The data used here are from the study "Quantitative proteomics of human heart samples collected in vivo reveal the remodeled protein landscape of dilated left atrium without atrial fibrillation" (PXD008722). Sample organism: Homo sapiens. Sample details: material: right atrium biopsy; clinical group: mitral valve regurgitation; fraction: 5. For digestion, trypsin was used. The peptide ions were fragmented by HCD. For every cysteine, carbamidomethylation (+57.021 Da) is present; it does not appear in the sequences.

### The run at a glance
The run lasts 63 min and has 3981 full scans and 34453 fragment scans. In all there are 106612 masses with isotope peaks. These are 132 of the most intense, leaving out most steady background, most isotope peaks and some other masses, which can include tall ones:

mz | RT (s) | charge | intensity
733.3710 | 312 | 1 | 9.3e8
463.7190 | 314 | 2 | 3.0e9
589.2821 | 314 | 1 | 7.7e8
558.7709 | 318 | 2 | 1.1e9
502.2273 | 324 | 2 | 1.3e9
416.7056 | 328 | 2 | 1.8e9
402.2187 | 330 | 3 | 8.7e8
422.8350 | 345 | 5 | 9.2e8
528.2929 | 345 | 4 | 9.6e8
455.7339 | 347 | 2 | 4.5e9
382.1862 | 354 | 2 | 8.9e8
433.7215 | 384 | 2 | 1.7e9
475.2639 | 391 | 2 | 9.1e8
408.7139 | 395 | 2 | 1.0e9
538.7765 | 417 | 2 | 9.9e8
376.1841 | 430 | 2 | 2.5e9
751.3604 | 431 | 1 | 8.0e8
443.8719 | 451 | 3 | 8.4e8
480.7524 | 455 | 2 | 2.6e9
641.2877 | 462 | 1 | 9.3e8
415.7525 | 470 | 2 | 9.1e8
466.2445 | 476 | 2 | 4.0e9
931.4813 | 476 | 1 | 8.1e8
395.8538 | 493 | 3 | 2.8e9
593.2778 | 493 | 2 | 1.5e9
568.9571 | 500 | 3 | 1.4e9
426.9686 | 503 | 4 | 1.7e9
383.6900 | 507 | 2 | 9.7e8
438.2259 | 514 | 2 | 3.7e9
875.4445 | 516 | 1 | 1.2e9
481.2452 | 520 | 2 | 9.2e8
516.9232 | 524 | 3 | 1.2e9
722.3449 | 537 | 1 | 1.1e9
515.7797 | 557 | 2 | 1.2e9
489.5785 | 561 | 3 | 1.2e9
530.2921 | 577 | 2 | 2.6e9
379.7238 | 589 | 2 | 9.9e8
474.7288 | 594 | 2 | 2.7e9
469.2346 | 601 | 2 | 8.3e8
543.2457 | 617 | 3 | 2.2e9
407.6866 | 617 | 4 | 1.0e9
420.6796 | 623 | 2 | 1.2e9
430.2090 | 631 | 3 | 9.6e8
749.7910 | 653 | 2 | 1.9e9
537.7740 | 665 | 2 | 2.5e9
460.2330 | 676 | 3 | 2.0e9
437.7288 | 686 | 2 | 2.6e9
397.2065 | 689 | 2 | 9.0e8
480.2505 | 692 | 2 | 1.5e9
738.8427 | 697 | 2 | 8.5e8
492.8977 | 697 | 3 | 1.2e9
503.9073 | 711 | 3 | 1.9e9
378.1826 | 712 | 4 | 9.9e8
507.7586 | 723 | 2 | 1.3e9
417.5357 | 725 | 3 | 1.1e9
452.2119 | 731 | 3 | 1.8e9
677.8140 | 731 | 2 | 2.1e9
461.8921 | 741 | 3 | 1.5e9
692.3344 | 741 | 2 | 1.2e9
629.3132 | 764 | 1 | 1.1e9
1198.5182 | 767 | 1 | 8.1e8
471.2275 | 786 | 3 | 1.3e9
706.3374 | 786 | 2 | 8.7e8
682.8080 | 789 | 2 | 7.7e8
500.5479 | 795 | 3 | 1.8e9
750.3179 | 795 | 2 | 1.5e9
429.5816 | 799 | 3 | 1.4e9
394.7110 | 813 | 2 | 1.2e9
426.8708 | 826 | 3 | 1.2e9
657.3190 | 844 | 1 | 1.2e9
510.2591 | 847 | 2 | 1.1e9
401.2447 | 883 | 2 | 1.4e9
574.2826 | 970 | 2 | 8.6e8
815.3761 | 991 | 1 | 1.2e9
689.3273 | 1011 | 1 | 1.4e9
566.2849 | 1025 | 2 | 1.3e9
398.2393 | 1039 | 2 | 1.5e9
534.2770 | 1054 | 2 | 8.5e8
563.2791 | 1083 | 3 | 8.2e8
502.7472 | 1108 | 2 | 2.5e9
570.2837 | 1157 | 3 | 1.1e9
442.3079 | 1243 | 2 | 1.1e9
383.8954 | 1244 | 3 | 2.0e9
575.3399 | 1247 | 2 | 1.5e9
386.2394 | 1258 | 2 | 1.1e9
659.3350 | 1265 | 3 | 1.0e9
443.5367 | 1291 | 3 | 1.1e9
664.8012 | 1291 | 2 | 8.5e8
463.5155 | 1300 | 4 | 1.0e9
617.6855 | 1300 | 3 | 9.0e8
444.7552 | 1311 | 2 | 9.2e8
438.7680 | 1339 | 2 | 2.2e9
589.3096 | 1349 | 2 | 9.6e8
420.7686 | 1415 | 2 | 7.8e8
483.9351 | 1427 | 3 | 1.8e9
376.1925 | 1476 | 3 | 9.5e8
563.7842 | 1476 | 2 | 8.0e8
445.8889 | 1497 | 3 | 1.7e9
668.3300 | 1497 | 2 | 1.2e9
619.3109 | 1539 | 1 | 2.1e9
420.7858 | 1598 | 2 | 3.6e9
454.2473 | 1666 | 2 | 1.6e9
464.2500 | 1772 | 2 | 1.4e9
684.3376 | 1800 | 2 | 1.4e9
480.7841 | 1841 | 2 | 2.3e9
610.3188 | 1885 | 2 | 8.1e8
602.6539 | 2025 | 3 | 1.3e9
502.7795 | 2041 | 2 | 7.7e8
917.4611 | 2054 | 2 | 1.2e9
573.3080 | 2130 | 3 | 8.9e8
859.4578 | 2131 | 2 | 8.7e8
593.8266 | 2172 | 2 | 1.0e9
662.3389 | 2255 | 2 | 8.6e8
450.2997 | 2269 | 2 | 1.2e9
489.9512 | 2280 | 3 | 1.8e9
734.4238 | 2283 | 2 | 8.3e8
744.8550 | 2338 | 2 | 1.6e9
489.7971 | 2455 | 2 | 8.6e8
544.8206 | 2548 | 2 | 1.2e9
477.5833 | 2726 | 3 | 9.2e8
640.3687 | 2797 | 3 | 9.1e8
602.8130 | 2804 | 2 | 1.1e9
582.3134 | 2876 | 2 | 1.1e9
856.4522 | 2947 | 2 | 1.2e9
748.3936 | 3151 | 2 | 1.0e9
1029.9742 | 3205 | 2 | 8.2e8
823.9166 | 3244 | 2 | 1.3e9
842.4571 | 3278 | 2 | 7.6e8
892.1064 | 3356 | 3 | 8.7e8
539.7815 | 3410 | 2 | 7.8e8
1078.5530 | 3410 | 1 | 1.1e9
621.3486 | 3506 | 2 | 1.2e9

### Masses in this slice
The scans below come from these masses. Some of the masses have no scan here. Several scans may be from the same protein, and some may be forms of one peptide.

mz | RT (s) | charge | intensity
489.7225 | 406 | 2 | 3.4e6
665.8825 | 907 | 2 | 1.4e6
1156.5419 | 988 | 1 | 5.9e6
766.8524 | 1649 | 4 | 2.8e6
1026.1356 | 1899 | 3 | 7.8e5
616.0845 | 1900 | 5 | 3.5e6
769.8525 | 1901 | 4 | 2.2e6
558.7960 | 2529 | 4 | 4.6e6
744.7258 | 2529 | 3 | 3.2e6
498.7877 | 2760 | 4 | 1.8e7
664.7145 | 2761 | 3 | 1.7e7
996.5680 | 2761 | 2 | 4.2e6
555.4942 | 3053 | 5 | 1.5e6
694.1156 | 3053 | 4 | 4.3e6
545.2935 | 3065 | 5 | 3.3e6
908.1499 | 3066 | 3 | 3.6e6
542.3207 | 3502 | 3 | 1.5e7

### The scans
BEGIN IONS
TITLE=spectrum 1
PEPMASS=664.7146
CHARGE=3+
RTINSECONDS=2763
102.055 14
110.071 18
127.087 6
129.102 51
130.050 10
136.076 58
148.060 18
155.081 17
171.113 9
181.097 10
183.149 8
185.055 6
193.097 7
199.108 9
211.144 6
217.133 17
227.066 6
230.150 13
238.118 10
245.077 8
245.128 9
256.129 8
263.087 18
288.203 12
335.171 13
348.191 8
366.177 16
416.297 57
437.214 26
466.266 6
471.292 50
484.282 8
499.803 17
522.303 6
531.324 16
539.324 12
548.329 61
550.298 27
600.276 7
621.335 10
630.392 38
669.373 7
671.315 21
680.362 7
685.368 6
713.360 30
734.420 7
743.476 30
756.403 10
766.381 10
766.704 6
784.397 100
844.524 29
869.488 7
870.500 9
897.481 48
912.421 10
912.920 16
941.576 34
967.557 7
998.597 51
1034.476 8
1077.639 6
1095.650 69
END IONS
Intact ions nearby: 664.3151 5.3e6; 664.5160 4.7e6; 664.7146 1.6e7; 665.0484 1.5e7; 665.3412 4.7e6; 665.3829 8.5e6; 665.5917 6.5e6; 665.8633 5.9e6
Peak identities:
- y3 +LRK, 416.297
- y4 +D, 531.324
- y5 +V, 630.392
- y6 +I, 743.476
- y7 +T, 844.524
- y8 +P, 941.576
- y8 2+, 471.292
- y9 +G, 998.597
- y9 2+, 499.803
- y10 +P, 1095.650
- y10 2+, 548.329
- b3 +LDH, 366.177
- b4 +A, 437.214
- b5 +L, 550.298
- b6 +Y, 713.360
- b7 +A, 784.397
- b8 +L, 897.481
- y1-H2O, 129.102
- y10-H2O, 1077.639
- y10-H2O 2+, 539.324
- b7-H2O, 766.381
- a5, 522.303
- a6, 685.368
- a7, 756.403
- a8, 869.488
- PG-CO internal, 127.087
- PG internal, 155.081
- PT-CO internal, 171.113
- PT-H2O internal, 181.097
- LP-CO internal, 183.149
- PT internal, 199.108
- LP internal, 211.144
- GPT-H2O internal, 238.118
- GPT internal, 256.129
- ALY internal, 348.191
- PGPTI internal, 466.266
- imm(H), 110.071
- imm(Y), 136.076
Match: LDHALYALPGPTIVDLRK (0.99)

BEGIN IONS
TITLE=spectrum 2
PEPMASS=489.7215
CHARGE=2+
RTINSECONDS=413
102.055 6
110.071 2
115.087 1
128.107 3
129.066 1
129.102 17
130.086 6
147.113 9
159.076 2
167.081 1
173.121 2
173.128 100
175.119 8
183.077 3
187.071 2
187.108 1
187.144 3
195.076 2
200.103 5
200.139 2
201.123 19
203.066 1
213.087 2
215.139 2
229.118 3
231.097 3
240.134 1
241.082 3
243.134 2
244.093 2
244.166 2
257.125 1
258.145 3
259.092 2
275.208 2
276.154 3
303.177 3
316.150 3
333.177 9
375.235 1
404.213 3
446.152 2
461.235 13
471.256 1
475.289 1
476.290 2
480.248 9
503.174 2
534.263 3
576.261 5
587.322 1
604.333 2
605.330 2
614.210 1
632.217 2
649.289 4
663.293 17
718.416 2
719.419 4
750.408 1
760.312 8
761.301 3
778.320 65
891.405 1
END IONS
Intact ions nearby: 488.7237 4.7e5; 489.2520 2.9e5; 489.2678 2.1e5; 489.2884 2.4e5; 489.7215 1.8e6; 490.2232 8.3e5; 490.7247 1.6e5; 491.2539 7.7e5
Peak identities:
- y1 +K, 147.113
- y2 +E, 276.154
- y3 +G, 333.177
- y4 +A, 404.213
- y5 +G, 461.235
- y6 +N[Deamidated], 576.261
- y7 +S, 663.293
- y8 +D, 778.320
- y9 +L, 891.405
- b2 +SL, 201.123
- b3 +D, 316.150
- y1-H2O, 129.102
- y1-NH3, 130.086
- y2-H2O, 258.145
- y8-H2O, 760.312
- y8-NH3, 761.301
- a2, 173.128
- GA internal, 129.066
- GE-CO internal, 159.076
- GE internal, 187.071
- DS internal, 203.066
- LD internal, 229.118
- N[Deamidated]GA internal, 244.093
- imm(E), 102.055
Match: SLDSN[Deamidated]GAGEK (0.99)

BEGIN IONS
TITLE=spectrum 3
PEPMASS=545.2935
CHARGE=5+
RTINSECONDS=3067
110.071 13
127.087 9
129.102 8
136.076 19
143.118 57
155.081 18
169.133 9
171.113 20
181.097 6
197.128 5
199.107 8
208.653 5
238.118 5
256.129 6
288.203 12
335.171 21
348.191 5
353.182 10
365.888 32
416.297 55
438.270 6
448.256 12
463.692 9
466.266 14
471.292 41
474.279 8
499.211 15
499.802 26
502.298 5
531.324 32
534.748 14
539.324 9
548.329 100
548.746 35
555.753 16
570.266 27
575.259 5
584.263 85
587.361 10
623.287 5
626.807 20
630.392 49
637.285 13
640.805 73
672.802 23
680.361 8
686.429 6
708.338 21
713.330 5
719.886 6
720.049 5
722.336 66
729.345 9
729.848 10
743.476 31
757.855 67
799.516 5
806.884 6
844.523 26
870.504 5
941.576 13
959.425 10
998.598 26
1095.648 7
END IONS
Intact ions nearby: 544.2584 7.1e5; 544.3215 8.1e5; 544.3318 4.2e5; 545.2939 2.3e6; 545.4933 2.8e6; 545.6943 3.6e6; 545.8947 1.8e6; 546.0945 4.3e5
Compared with scan 1, this peptide measures about 730.31 Da heavier. The peaks in common include that scan's y6, y7, y8, y8 2+, y9, y9 2+, y10 and y10 2+.
Peak identities:
- y3 +LRK, 416.297
- y3 2+, 208.653
- y4 +D, 531.324
- y5 +V, 630.392
- y6 +I, 743.476
- y7 +T, 844.523
- y8 +P, 941.576
- y8 2+, 471.292
- y9 +G, 998.598
- y9 2+, 499.802
- y10 +P, 1095.648
- y10 2+, 548.329
- y10 3+, 365.888
- b2 +GL, 171.113
- b8, 959.425
- b9 2+ +H, 548.746
- b10 2+ +A, 584.263
- b11 2+ +L, 640.805
- b12 2+ +Y, 722.336
- b13 2+ +A, 757.855
- y1-H2O, 129.102
- y10-H2O 2+, 539.324
- b10-H2O 2+, 575.259
- b12-H2O 2+, 713.330
- a2, 143.118
- PG-CO internal, 127.087
- PG internal, 155.081
- PT-H2O internal, 181.097
- PT internal, 199.107
- GPT-H2O internal, 238.118
- GPT internal, 256.129
- ALY internal, 348.191
- PGPT internal, 353.182
- PGPTI internal, 466.266
- imm(H), 110.071
- imm(Y), 136.076
Match: GLEDCRLDHALYALPGPTIVDLRK (0.99)

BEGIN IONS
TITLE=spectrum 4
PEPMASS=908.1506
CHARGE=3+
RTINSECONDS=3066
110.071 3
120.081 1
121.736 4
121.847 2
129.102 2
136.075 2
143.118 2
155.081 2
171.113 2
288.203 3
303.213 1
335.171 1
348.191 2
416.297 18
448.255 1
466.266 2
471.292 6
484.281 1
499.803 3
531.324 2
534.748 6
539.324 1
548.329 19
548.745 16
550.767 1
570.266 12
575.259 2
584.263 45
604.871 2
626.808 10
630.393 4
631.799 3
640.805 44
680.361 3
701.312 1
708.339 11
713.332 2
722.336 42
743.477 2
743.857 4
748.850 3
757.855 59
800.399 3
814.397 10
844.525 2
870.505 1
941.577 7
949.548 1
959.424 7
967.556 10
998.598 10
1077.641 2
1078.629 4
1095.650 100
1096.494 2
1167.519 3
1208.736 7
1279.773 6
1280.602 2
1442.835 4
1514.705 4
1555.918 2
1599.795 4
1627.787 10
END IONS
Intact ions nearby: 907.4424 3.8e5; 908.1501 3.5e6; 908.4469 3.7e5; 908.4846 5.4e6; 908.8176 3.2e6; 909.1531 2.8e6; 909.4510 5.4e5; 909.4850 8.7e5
The same neutral mass as scan 3, at another charge and at about the same time. The peaks in common include that scan's y6, y7, y8, y8 2+, y9, y9 2+, y10 and y10 2+.
Peak identities:
- y2 +RK, 303.213
- y3 +L, 416.297
- y4 +D, 531.324
- y5 +V, 630.393
- y6 +I, 743.477
- y7 +T, 844.525
- y8 +P, 941.577
- y8 2+, 471.292
- y9 +G, 998.598
- y9 2+, 499.803
- y10 +P, 1095.650
- y10 2+, 548.329
- y11 +L, 1208.736
- y11 2+, 604.871
- y12 +A, 1279.773
- y13 +Y, 1442.835
- y14 +L, 1555.918
- b2 +GL, 171.113
- b8, 959.424
- b9 2+ +H, 548.745
- b10 +A, 1167.519
- b10 2+, 584.263
- b11 +L, 1280.602
- b11 2+, 640.805
- b12 2+ +Y, 722.336
- b13 +A, 1514.705
- b13 2+, 757.855
- b14 +L, 1627.787
- b14 2+, 814.397
- y1-H2O, 129.102
- y10-H2O, 1077.641
- y10-NH3, 1078.629
- y10-H2O 2+, 539.324
- b10-H2O 2+, 575.259
- b11-H2O 2+, 631.799
- b12-H2O 2+, 713.332
- b13-H2O 2+, 748.850
- a2, 143.118
- a14, 1599.795
- PG internal, 155.081
- ALY internal, 348.191
- PGPTI internal, 466.266
- imm(H), 110.071
- imm(Y), 136.075
Match: GLEDCRLDHALYALPGPTIVDLRK (0.99)

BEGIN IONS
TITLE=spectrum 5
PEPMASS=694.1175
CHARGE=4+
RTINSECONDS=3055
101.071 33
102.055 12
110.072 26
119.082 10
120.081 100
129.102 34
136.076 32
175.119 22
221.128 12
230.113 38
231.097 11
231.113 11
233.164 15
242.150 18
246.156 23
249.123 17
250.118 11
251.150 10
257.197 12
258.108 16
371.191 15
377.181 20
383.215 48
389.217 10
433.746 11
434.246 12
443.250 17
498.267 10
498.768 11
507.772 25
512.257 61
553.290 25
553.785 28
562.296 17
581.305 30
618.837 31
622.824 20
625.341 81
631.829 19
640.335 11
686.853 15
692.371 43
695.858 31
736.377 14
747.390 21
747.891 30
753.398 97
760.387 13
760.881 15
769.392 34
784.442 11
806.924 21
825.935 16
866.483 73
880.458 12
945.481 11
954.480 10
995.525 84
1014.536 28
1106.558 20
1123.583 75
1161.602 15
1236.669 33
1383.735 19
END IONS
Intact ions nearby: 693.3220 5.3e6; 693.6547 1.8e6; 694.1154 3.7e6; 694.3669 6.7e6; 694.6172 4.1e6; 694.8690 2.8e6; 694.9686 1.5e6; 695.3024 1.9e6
Peak identities:
- y1 +R, 175.119
- y2 +A, 246.156
- y3 +H, 383.215
- y4 +E, 512.257
- y5 +L, 625.341
- y6 +Q, 753.398
- y7 +L, 866.483
- y7 2+, 433.746
- y8 +E, 995.525
- y8 2+, 498.267
- y9 +Q, 1123.583
- y9 2+, 562.296
- y10 +L, 1236.669
- y10 2+, 618.837
- y11 +F, 1383.735
- y11 2+, 692.371
- y13 2+ +TQ, 806.924
- y14 2+ +F, 880.458
- b2 +KK, 257.197
- b2 2+, 129.102
- b6, 784.442
- b7 2+ +T, 443.250
- b8 +E, 1014.536
- b8 2+, 507.772
- b9 +F, 1161.602
- b9 2+, 581.305
- b10 2+ +T, 631.829
- b11 2+ +Q, 695.858
- b12 2+ +F, 769.392
- b13 2+ +L, 825.935
- b15 2+ +QE, 954.480
- y6-NH3, 736.377
- y9-NH3, 1106.558
- y9-H2O 2+, 553.290
- y9-NH3 2+, 553.785
- y12-H2O 2+, 747.390
- y12-NH3 2+, 747.891
- b7-H2O 2+, 434.246
- b8-H2O 2+, 498.768
- b10-H2O 2+, 622.824
- b11-H2O 2+, 686.853
- b12-H2O 2+, 760.387
- b12-NH3 2+, 760.881
- b15-H2O 2+, 945.481
- FT-CO internal, 221.128
- TQ internal, 230.113
- TE internal, 231.097
- FT-H2O internal, 231.113
- LQ internal, 242.150
- FT internal, 249.123
- HL internal, 251.150
- QE internal, 258.108
- LQE internal, 371.191
- FTQ internal, 377.181
- QFL internal, 389.217
- imm(Q), 101.071
- imm(E), 102.055
- imm(H), 110.072
- imm(F), 120.081
- imm(Y), 136.076
Match: KKHLNYTEFTQFLQELQLEHAR (0.99)

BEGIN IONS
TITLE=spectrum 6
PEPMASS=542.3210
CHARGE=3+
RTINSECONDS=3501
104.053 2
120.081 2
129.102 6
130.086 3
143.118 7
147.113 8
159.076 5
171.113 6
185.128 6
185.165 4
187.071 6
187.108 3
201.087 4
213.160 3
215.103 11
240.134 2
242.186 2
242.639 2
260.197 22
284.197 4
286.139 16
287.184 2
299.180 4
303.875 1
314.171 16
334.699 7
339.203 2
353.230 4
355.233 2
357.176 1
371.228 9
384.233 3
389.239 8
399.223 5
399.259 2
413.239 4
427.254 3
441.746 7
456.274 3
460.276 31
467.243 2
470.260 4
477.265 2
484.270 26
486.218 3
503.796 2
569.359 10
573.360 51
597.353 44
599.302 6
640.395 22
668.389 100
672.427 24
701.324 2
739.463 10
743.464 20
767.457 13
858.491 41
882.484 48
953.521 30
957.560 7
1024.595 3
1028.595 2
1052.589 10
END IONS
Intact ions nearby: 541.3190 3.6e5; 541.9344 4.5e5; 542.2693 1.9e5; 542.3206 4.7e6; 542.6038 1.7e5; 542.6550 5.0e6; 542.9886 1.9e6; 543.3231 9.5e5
Peak identities: nothing assigned
Match: unassigned

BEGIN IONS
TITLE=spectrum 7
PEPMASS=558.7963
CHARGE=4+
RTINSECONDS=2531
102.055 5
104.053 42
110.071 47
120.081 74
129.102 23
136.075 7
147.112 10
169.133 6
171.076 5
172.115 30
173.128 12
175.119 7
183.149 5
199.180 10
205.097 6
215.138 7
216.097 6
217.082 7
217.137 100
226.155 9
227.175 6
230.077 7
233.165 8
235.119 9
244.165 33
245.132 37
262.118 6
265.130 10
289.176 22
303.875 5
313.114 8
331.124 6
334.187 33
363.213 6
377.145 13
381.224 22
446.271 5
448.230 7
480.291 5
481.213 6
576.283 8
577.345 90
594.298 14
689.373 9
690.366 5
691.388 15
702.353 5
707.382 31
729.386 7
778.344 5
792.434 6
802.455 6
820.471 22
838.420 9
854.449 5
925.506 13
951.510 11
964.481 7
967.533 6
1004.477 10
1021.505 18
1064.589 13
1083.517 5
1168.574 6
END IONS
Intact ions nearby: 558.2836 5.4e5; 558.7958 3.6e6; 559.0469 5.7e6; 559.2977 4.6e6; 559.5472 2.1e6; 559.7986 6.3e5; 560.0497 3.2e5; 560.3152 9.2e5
Peak identities:
- y1 +K, 147.112
- y2 +P, 244.165
- y3 +H, 381.224
- y4 +V, 480.291
- y5 +P, 577.345
- y5 2+, 289.176
- y6 +N, 691.388
- y7 +T, 792.434
- y9 +GD, 964.481
- y10 +G, 1021.505
- y11 +F, 1168.574
- b2 +ML, 245.132
- b7, 838.420
- b8 +L, 951.510
- b9 +L, 1064.589
- y1-H2O, 129.102
- y2-H2O, 226.155
- y3-H2O, 363.213
- y10-NH3, 1004.477
- y11-NH3 2+, 576.283
- a2, 217.137
- LI-CO internal, 199.180
- FG internal, 205.097
- TL internal, 215.138
- TN internal, 216.097
- DT internal, 217.082
- LI internal, 227.175
- GGD internal, 230.077
- HP internal, 235.119
- FGG internal, 262.118
- DTN-H2O internal, 313.114
- DTN internal, 331.124
- PVH internal, 334.187
- FGGD internal, 377.145
- NPVH internal, 448.230
- NQHT internal, 481.213
- imm(M), 104.053
- imm(H), 110.071
- imm(F), 120.081
Match: MLINQHTLLFGGDTNPVHPK (0.99)

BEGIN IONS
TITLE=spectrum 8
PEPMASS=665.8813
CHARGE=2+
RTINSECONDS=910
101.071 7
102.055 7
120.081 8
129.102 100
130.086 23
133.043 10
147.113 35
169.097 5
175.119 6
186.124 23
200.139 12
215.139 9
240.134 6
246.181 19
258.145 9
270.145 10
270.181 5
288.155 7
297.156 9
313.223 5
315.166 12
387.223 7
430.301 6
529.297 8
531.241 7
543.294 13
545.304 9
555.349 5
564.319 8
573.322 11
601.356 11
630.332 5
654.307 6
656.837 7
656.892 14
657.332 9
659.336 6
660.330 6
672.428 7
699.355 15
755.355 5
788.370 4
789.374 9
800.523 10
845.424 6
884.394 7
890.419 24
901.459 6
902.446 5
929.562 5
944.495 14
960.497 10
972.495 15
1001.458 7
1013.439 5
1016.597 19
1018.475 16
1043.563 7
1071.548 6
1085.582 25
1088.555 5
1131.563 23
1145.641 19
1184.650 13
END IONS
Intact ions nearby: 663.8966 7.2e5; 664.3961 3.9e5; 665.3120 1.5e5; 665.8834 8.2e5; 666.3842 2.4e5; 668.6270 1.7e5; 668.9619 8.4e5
Peak identities:
- y1 +K, 147.113
- y2 +V, 246.181
- y4 +AL, 430.301
- y6 +EL, 672.428
- y7 +K, 800.523
- y8 +E, 929.562
- y9 +S, 1016.597
- y10 +E, 1145.641
- y10 2+, 573.322
- b2 +GK, 186.124
- b3 +E, 315.166
- b5 +SE, 531.241
- b6 +K, 659.336
- b7 +E, 788.370
- b8 +L, 901.459
- b9 +A, 972.495
- b10 +L, 1085.582
- b10 2+, 543.294
- b11 +V, 1184.650
- y1-H2O, 129.102
- y1-NH3, 130.086
- y10-H2O 2+, 564.319
- b2-NH3, 169.097
- b3-H2O, 297.156
- KE-H2O internal, 240.134
- KE internal, 258.145
- imm(E), 102.055
Match: GKESEKELALVK (0.99)

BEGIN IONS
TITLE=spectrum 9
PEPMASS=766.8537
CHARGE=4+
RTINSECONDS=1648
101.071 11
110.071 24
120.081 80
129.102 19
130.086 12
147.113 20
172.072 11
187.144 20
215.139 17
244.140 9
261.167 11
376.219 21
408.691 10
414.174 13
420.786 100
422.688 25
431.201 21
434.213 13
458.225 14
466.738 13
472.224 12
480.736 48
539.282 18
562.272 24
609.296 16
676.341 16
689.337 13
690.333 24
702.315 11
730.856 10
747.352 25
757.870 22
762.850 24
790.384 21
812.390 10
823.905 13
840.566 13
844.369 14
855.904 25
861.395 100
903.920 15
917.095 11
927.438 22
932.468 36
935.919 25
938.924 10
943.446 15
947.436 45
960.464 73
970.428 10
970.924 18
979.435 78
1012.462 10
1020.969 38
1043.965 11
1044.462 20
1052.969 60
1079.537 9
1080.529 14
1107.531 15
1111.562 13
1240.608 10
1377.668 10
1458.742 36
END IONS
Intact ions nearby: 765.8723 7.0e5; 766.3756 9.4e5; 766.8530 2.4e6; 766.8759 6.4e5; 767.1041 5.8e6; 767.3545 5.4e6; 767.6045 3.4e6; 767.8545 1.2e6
Peak identities:
- y1 +K, 147.113
- y3 +TQ, 376.219
- y4 +Y, 539.282
- y5 +H, 676.341
- y6 +N, 790.384
- y7 +H, 927.438
- y9 +AL, 1111.562
- y10 +E, 1240.608
- y11 +H, 1377.668
- y11 2+, 689.337
- y12 2+ +M[Oxidation], 762.850
- y13 2+ +V, 812.390
- y14 2+ +S, 855.904
- y15 2+ +C, 935.919
- y16 2+ +S, 979.435
- y17 2+ +F, 1052.969
- y17 3+, 702.315
- b2 +SR, 244.140
- b3 +W[Trp->Kynurenin], 434.213
- b4 +Q, 562.272
- b5 +Q, 690.333
- b6 +G, 747.352
- b7 +N, 861.395
- b7 2+, 431.201
- b8 +V, 960.464
- b8 2+, 480.736
- b9 +F, 1107.531
- b14 2+, 844.369
- y1-H2O, 129.102
- y1-NH3, 130.086
- y12-CH4SO 2+, 730.856
- y14-CH4SO 2+, 823.905
- y15-CH4SO 2+, 903.920
- y16-CH4SO 2+, 947.436
- y16-H2O 2+, 970.428
- y16-NH3 2+, 970.924
- y17-CH4SO 2+, 1020.969
- y17-H2O 2+, 1043.965
- y17-NH3 2+, 1044.462
- b7-NH3 2+, 422.688
- b8-NH3, 943.446
- b8-NH3 2+, 472.224
- a8, 932.468
- a9, 1079.537
- GN internal, 172.072
- imm(Q), 101.071
- imm(H), 110.071
- imm(F), 120.081
Match: SRW[Trp->Kynurenin]QQGNVFSCSVM[Oxidation]HEALHNHYTQK (0.90)

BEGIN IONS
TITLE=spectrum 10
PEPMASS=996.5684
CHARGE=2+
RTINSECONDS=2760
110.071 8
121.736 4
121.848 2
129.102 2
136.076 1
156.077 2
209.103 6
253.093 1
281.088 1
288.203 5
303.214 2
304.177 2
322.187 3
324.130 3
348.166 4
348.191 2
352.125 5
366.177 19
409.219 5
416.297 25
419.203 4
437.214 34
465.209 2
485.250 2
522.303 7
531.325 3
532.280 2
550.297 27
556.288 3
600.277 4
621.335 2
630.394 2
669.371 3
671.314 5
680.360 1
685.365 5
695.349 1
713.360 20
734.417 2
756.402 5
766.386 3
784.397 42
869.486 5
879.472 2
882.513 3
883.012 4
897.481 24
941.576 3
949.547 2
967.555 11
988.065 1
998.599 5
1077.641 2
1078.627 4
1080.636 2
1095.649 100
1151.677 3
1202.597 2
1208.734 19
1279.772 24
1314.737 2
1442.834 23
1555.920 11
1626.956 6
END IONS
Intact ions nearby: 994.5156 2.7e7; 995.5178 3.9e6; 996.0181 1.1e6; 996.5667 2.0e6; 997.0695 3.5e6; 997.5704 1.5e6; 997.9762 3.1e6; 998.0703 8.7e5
The same neutral mass as scan 1, at another charge and at about the same time. The peaks in common include scan 1's b7, b8, y3, y4, y5, y8, y9 and y10.
Peak identities:
- y2 +RK, 303.214
- y3 +L, 416.297
- y4 +D, 531.325
- y5 +V, 630.394
- y8 +PTI, 941.576
- y9 +G, 998.599
- y10 +P, 1095.649
- y11 +L, 1208.734
- y12 +A, 1279.772
- y13 +Y, 1442.834
- y14 +L, 1555.920
- y15 +A, 1626.956
- y16 2+ +H, 882.513
- b3 +LDH, 366.177
- b4 +A, 437.214
- b5 +L, 550.297
- b6 +Y, 713.360
- b7 +A, 784.397
- b8 +L, 897.481
- y1-H2O, 129.102
- y10-H2O, 1077.641
- y10-NH3, 1078.627
- b3-H2O, 348.166
- b4-H2O, 419.203
- b6-H2O, 695.349
- b7-H2O, 766.386
- b8-H2O, 879.472
- a4, 409.219
- a5, 522.303
- a6, 685.365
- a7, 756.402
- a8, 869.486
- HA internal, 209.103
- DH internal, 253.093
- HAL internal, 322.187
- DHA internal, 324.130
- ALY internal, 348.191
- HALY internal, 485.250
- imm(H), 110.071
- imm(Y), 136.076
- y16 2+ iso1, 883.012
Match: LDHALYALPGPTIVDLRK (0.99)

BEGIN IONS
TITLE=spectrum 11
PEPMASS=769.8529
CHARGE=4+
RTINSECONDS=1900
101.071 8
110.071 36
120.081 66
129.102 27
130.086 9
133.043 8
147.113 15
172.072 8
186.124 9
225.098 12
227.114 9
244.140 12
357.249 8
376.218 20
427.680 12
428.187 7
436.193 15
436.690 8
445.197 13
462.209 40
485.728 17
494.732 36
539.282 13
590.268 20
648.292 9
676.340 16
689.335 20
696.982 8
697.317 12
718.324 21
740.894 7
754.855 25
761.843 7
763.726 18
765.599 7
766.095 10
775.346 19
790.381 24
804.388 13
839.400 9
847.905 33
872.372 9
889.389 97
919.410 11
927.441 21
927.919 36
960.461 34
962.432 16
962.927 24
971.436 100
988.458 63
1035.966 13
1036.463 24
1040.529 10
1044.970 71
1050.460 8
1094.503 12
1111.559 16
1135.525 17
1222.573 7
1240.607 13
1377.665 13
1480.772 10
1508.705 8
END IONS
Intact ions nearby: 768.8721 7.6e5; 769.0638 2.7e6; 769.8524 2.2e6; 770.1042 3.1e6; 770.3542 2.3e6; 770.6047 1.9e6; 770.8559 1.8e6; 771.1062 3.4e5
Compared with scan 9, the neutral mass is about 12.00 Da heavier. The peaks in common include that scan's y4, y5, y6, y7, y9, y10, y11 and y11 2+.
Peak identities:
- y1 +K, 147.113
- y3 +TQ, 376.218
- y4 +Y, 539.282
- y5 +H, 676.340
- y6 +N, 790.381
- y7 +H, 927.441
- y8 +L, 1040.529
- y9 +A, 1111.559
- y10 +E, 1240.607
- y11 +H, 1377.665
- y11 2+, 689.335
- y12 +M, 1508.705
- y12 2+, 754.855
- y13 2+ +V, 804.388
- y14 2+ +S, 847.905
- y15 2+ +C, 927.919
- y16 2+ +S, 971.436
- y17 2+ +F, 1044.970
- y17 3+, 696.982
- y18 2+ +V, 1094.503
- b2 +SR, 244.140
- b3 +W[Dioxidation], 462.209
- b4 +Q, 590.268
- b5 +Q, 718.324
- b6 +G, 775.346
- b7 +N, 889.389
- b7 2+, 445.197
- b8 +V, 988.458
- b8 2+, 494.732
- b9 +F, 1135.525
- y1-H2O, 129.102
- y1-NH3, 130.086
- y14-NH3 2+, 839.400
- y15-NH3 2+, 919.410
- y16-H2O 2+, 962.432
- y16-NH3 2+, 962.927
- y17-H2O 2+, 1035.966
- y17-NH3 2+, 1036.463
- b2-NH3, 227.114
- b7-H2O 2+, 436.193
- b7-NH3 2+, 436.690
- b8-H2O 2+, 485.728
- a8, 960.461
- p-NH3 4+, 765.599
- GN internal, 172.072
- QQGN internal, 428.187
- imm(Q), 101.071
- imm(H), 110.071
- imm(F), 120.081
- imm(C(cam)), 133.043
- y17 3+ iso1, 697.317
Match: SRW[Dioxidation]QQGNVFSCSVMHEALHNHYTQK (0.90)

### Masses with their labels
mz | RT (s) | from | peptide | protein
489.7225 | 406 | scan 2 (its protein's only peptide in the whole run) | SLDSN[Deamidated]GAGEK | BCL2L13 (rests on one peptide)
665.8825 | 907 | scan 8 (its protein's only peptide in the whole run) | GKESEKELALVK | M6PR (rests on one peptide)
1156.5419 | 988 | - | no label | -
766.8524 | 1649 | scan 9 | SRW[Trp->Kynurenin]QQGNVFSCSVM[Oxidation]HEALHNHYTQK | Immunoglobulin gamma-1 heavy chain (P0DOX5) (or a close relative)
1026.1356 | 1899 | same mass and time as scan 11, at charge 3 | SRW[Dioxidation]QQGNVFSCSVMHEALHNHYTQK | Immunoglobulin gamma-1 heavy chain (P0DOX5) (or a close relative)
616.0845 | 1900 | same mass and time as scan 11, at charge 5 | SRW[Dioxidation]QQGNVFSCSVMHEALHNHYTQK | Immunoglobulin gamma-1 heavy chain (P0DOX5) (or a close relative)
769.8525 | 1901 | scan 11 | SRW[Dioxidation]QQGNVFSCSVMHEALHNHYTQK | Immunoglobulin gamma-1 heavy chain (P0DOX5) (or a close relative)
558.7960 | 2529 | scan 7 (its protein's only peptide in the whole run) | MLINQHTLLFGGDTNPVHPK | PDK3 (rests on one peptide)
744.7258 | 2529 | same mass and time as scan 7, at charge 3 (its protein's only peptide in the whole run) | MLINQHTLLFGGDTNPVHPK | PDK3 (rests on one peptide)
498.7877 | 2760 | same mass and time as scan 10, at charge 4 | LDHALYALPGPTIVDLRK | HSPB3
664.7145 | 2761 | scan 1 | LDHALYALPGPTIVDLRK | HSPB3
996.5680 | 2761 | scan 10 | LDHALYALPGPTIVDLRK | HSPB3
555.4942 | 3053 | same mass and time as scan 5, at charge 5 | KKHLNYTEFTQFLQELQLEHAR | SLC25A12
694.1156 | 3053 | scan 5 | KKHLNYTEFTQFLQELQLEHAR | SLC25A12
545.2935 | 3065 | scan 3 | GLEDCRLDHALYALPGPTIVDLRK | HSPB3
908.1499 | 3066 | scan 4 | GLEDCRLDHALYALPGPTIVDLRK | HSPB3
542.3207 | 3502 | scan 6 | no label | -

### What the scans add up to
- Scans 1, 3, 4 and 10: 2 peptides of Heat shock protein beta-3 (HSPB3, Q12988). These scans cover residues 24-47 of its 150 residues.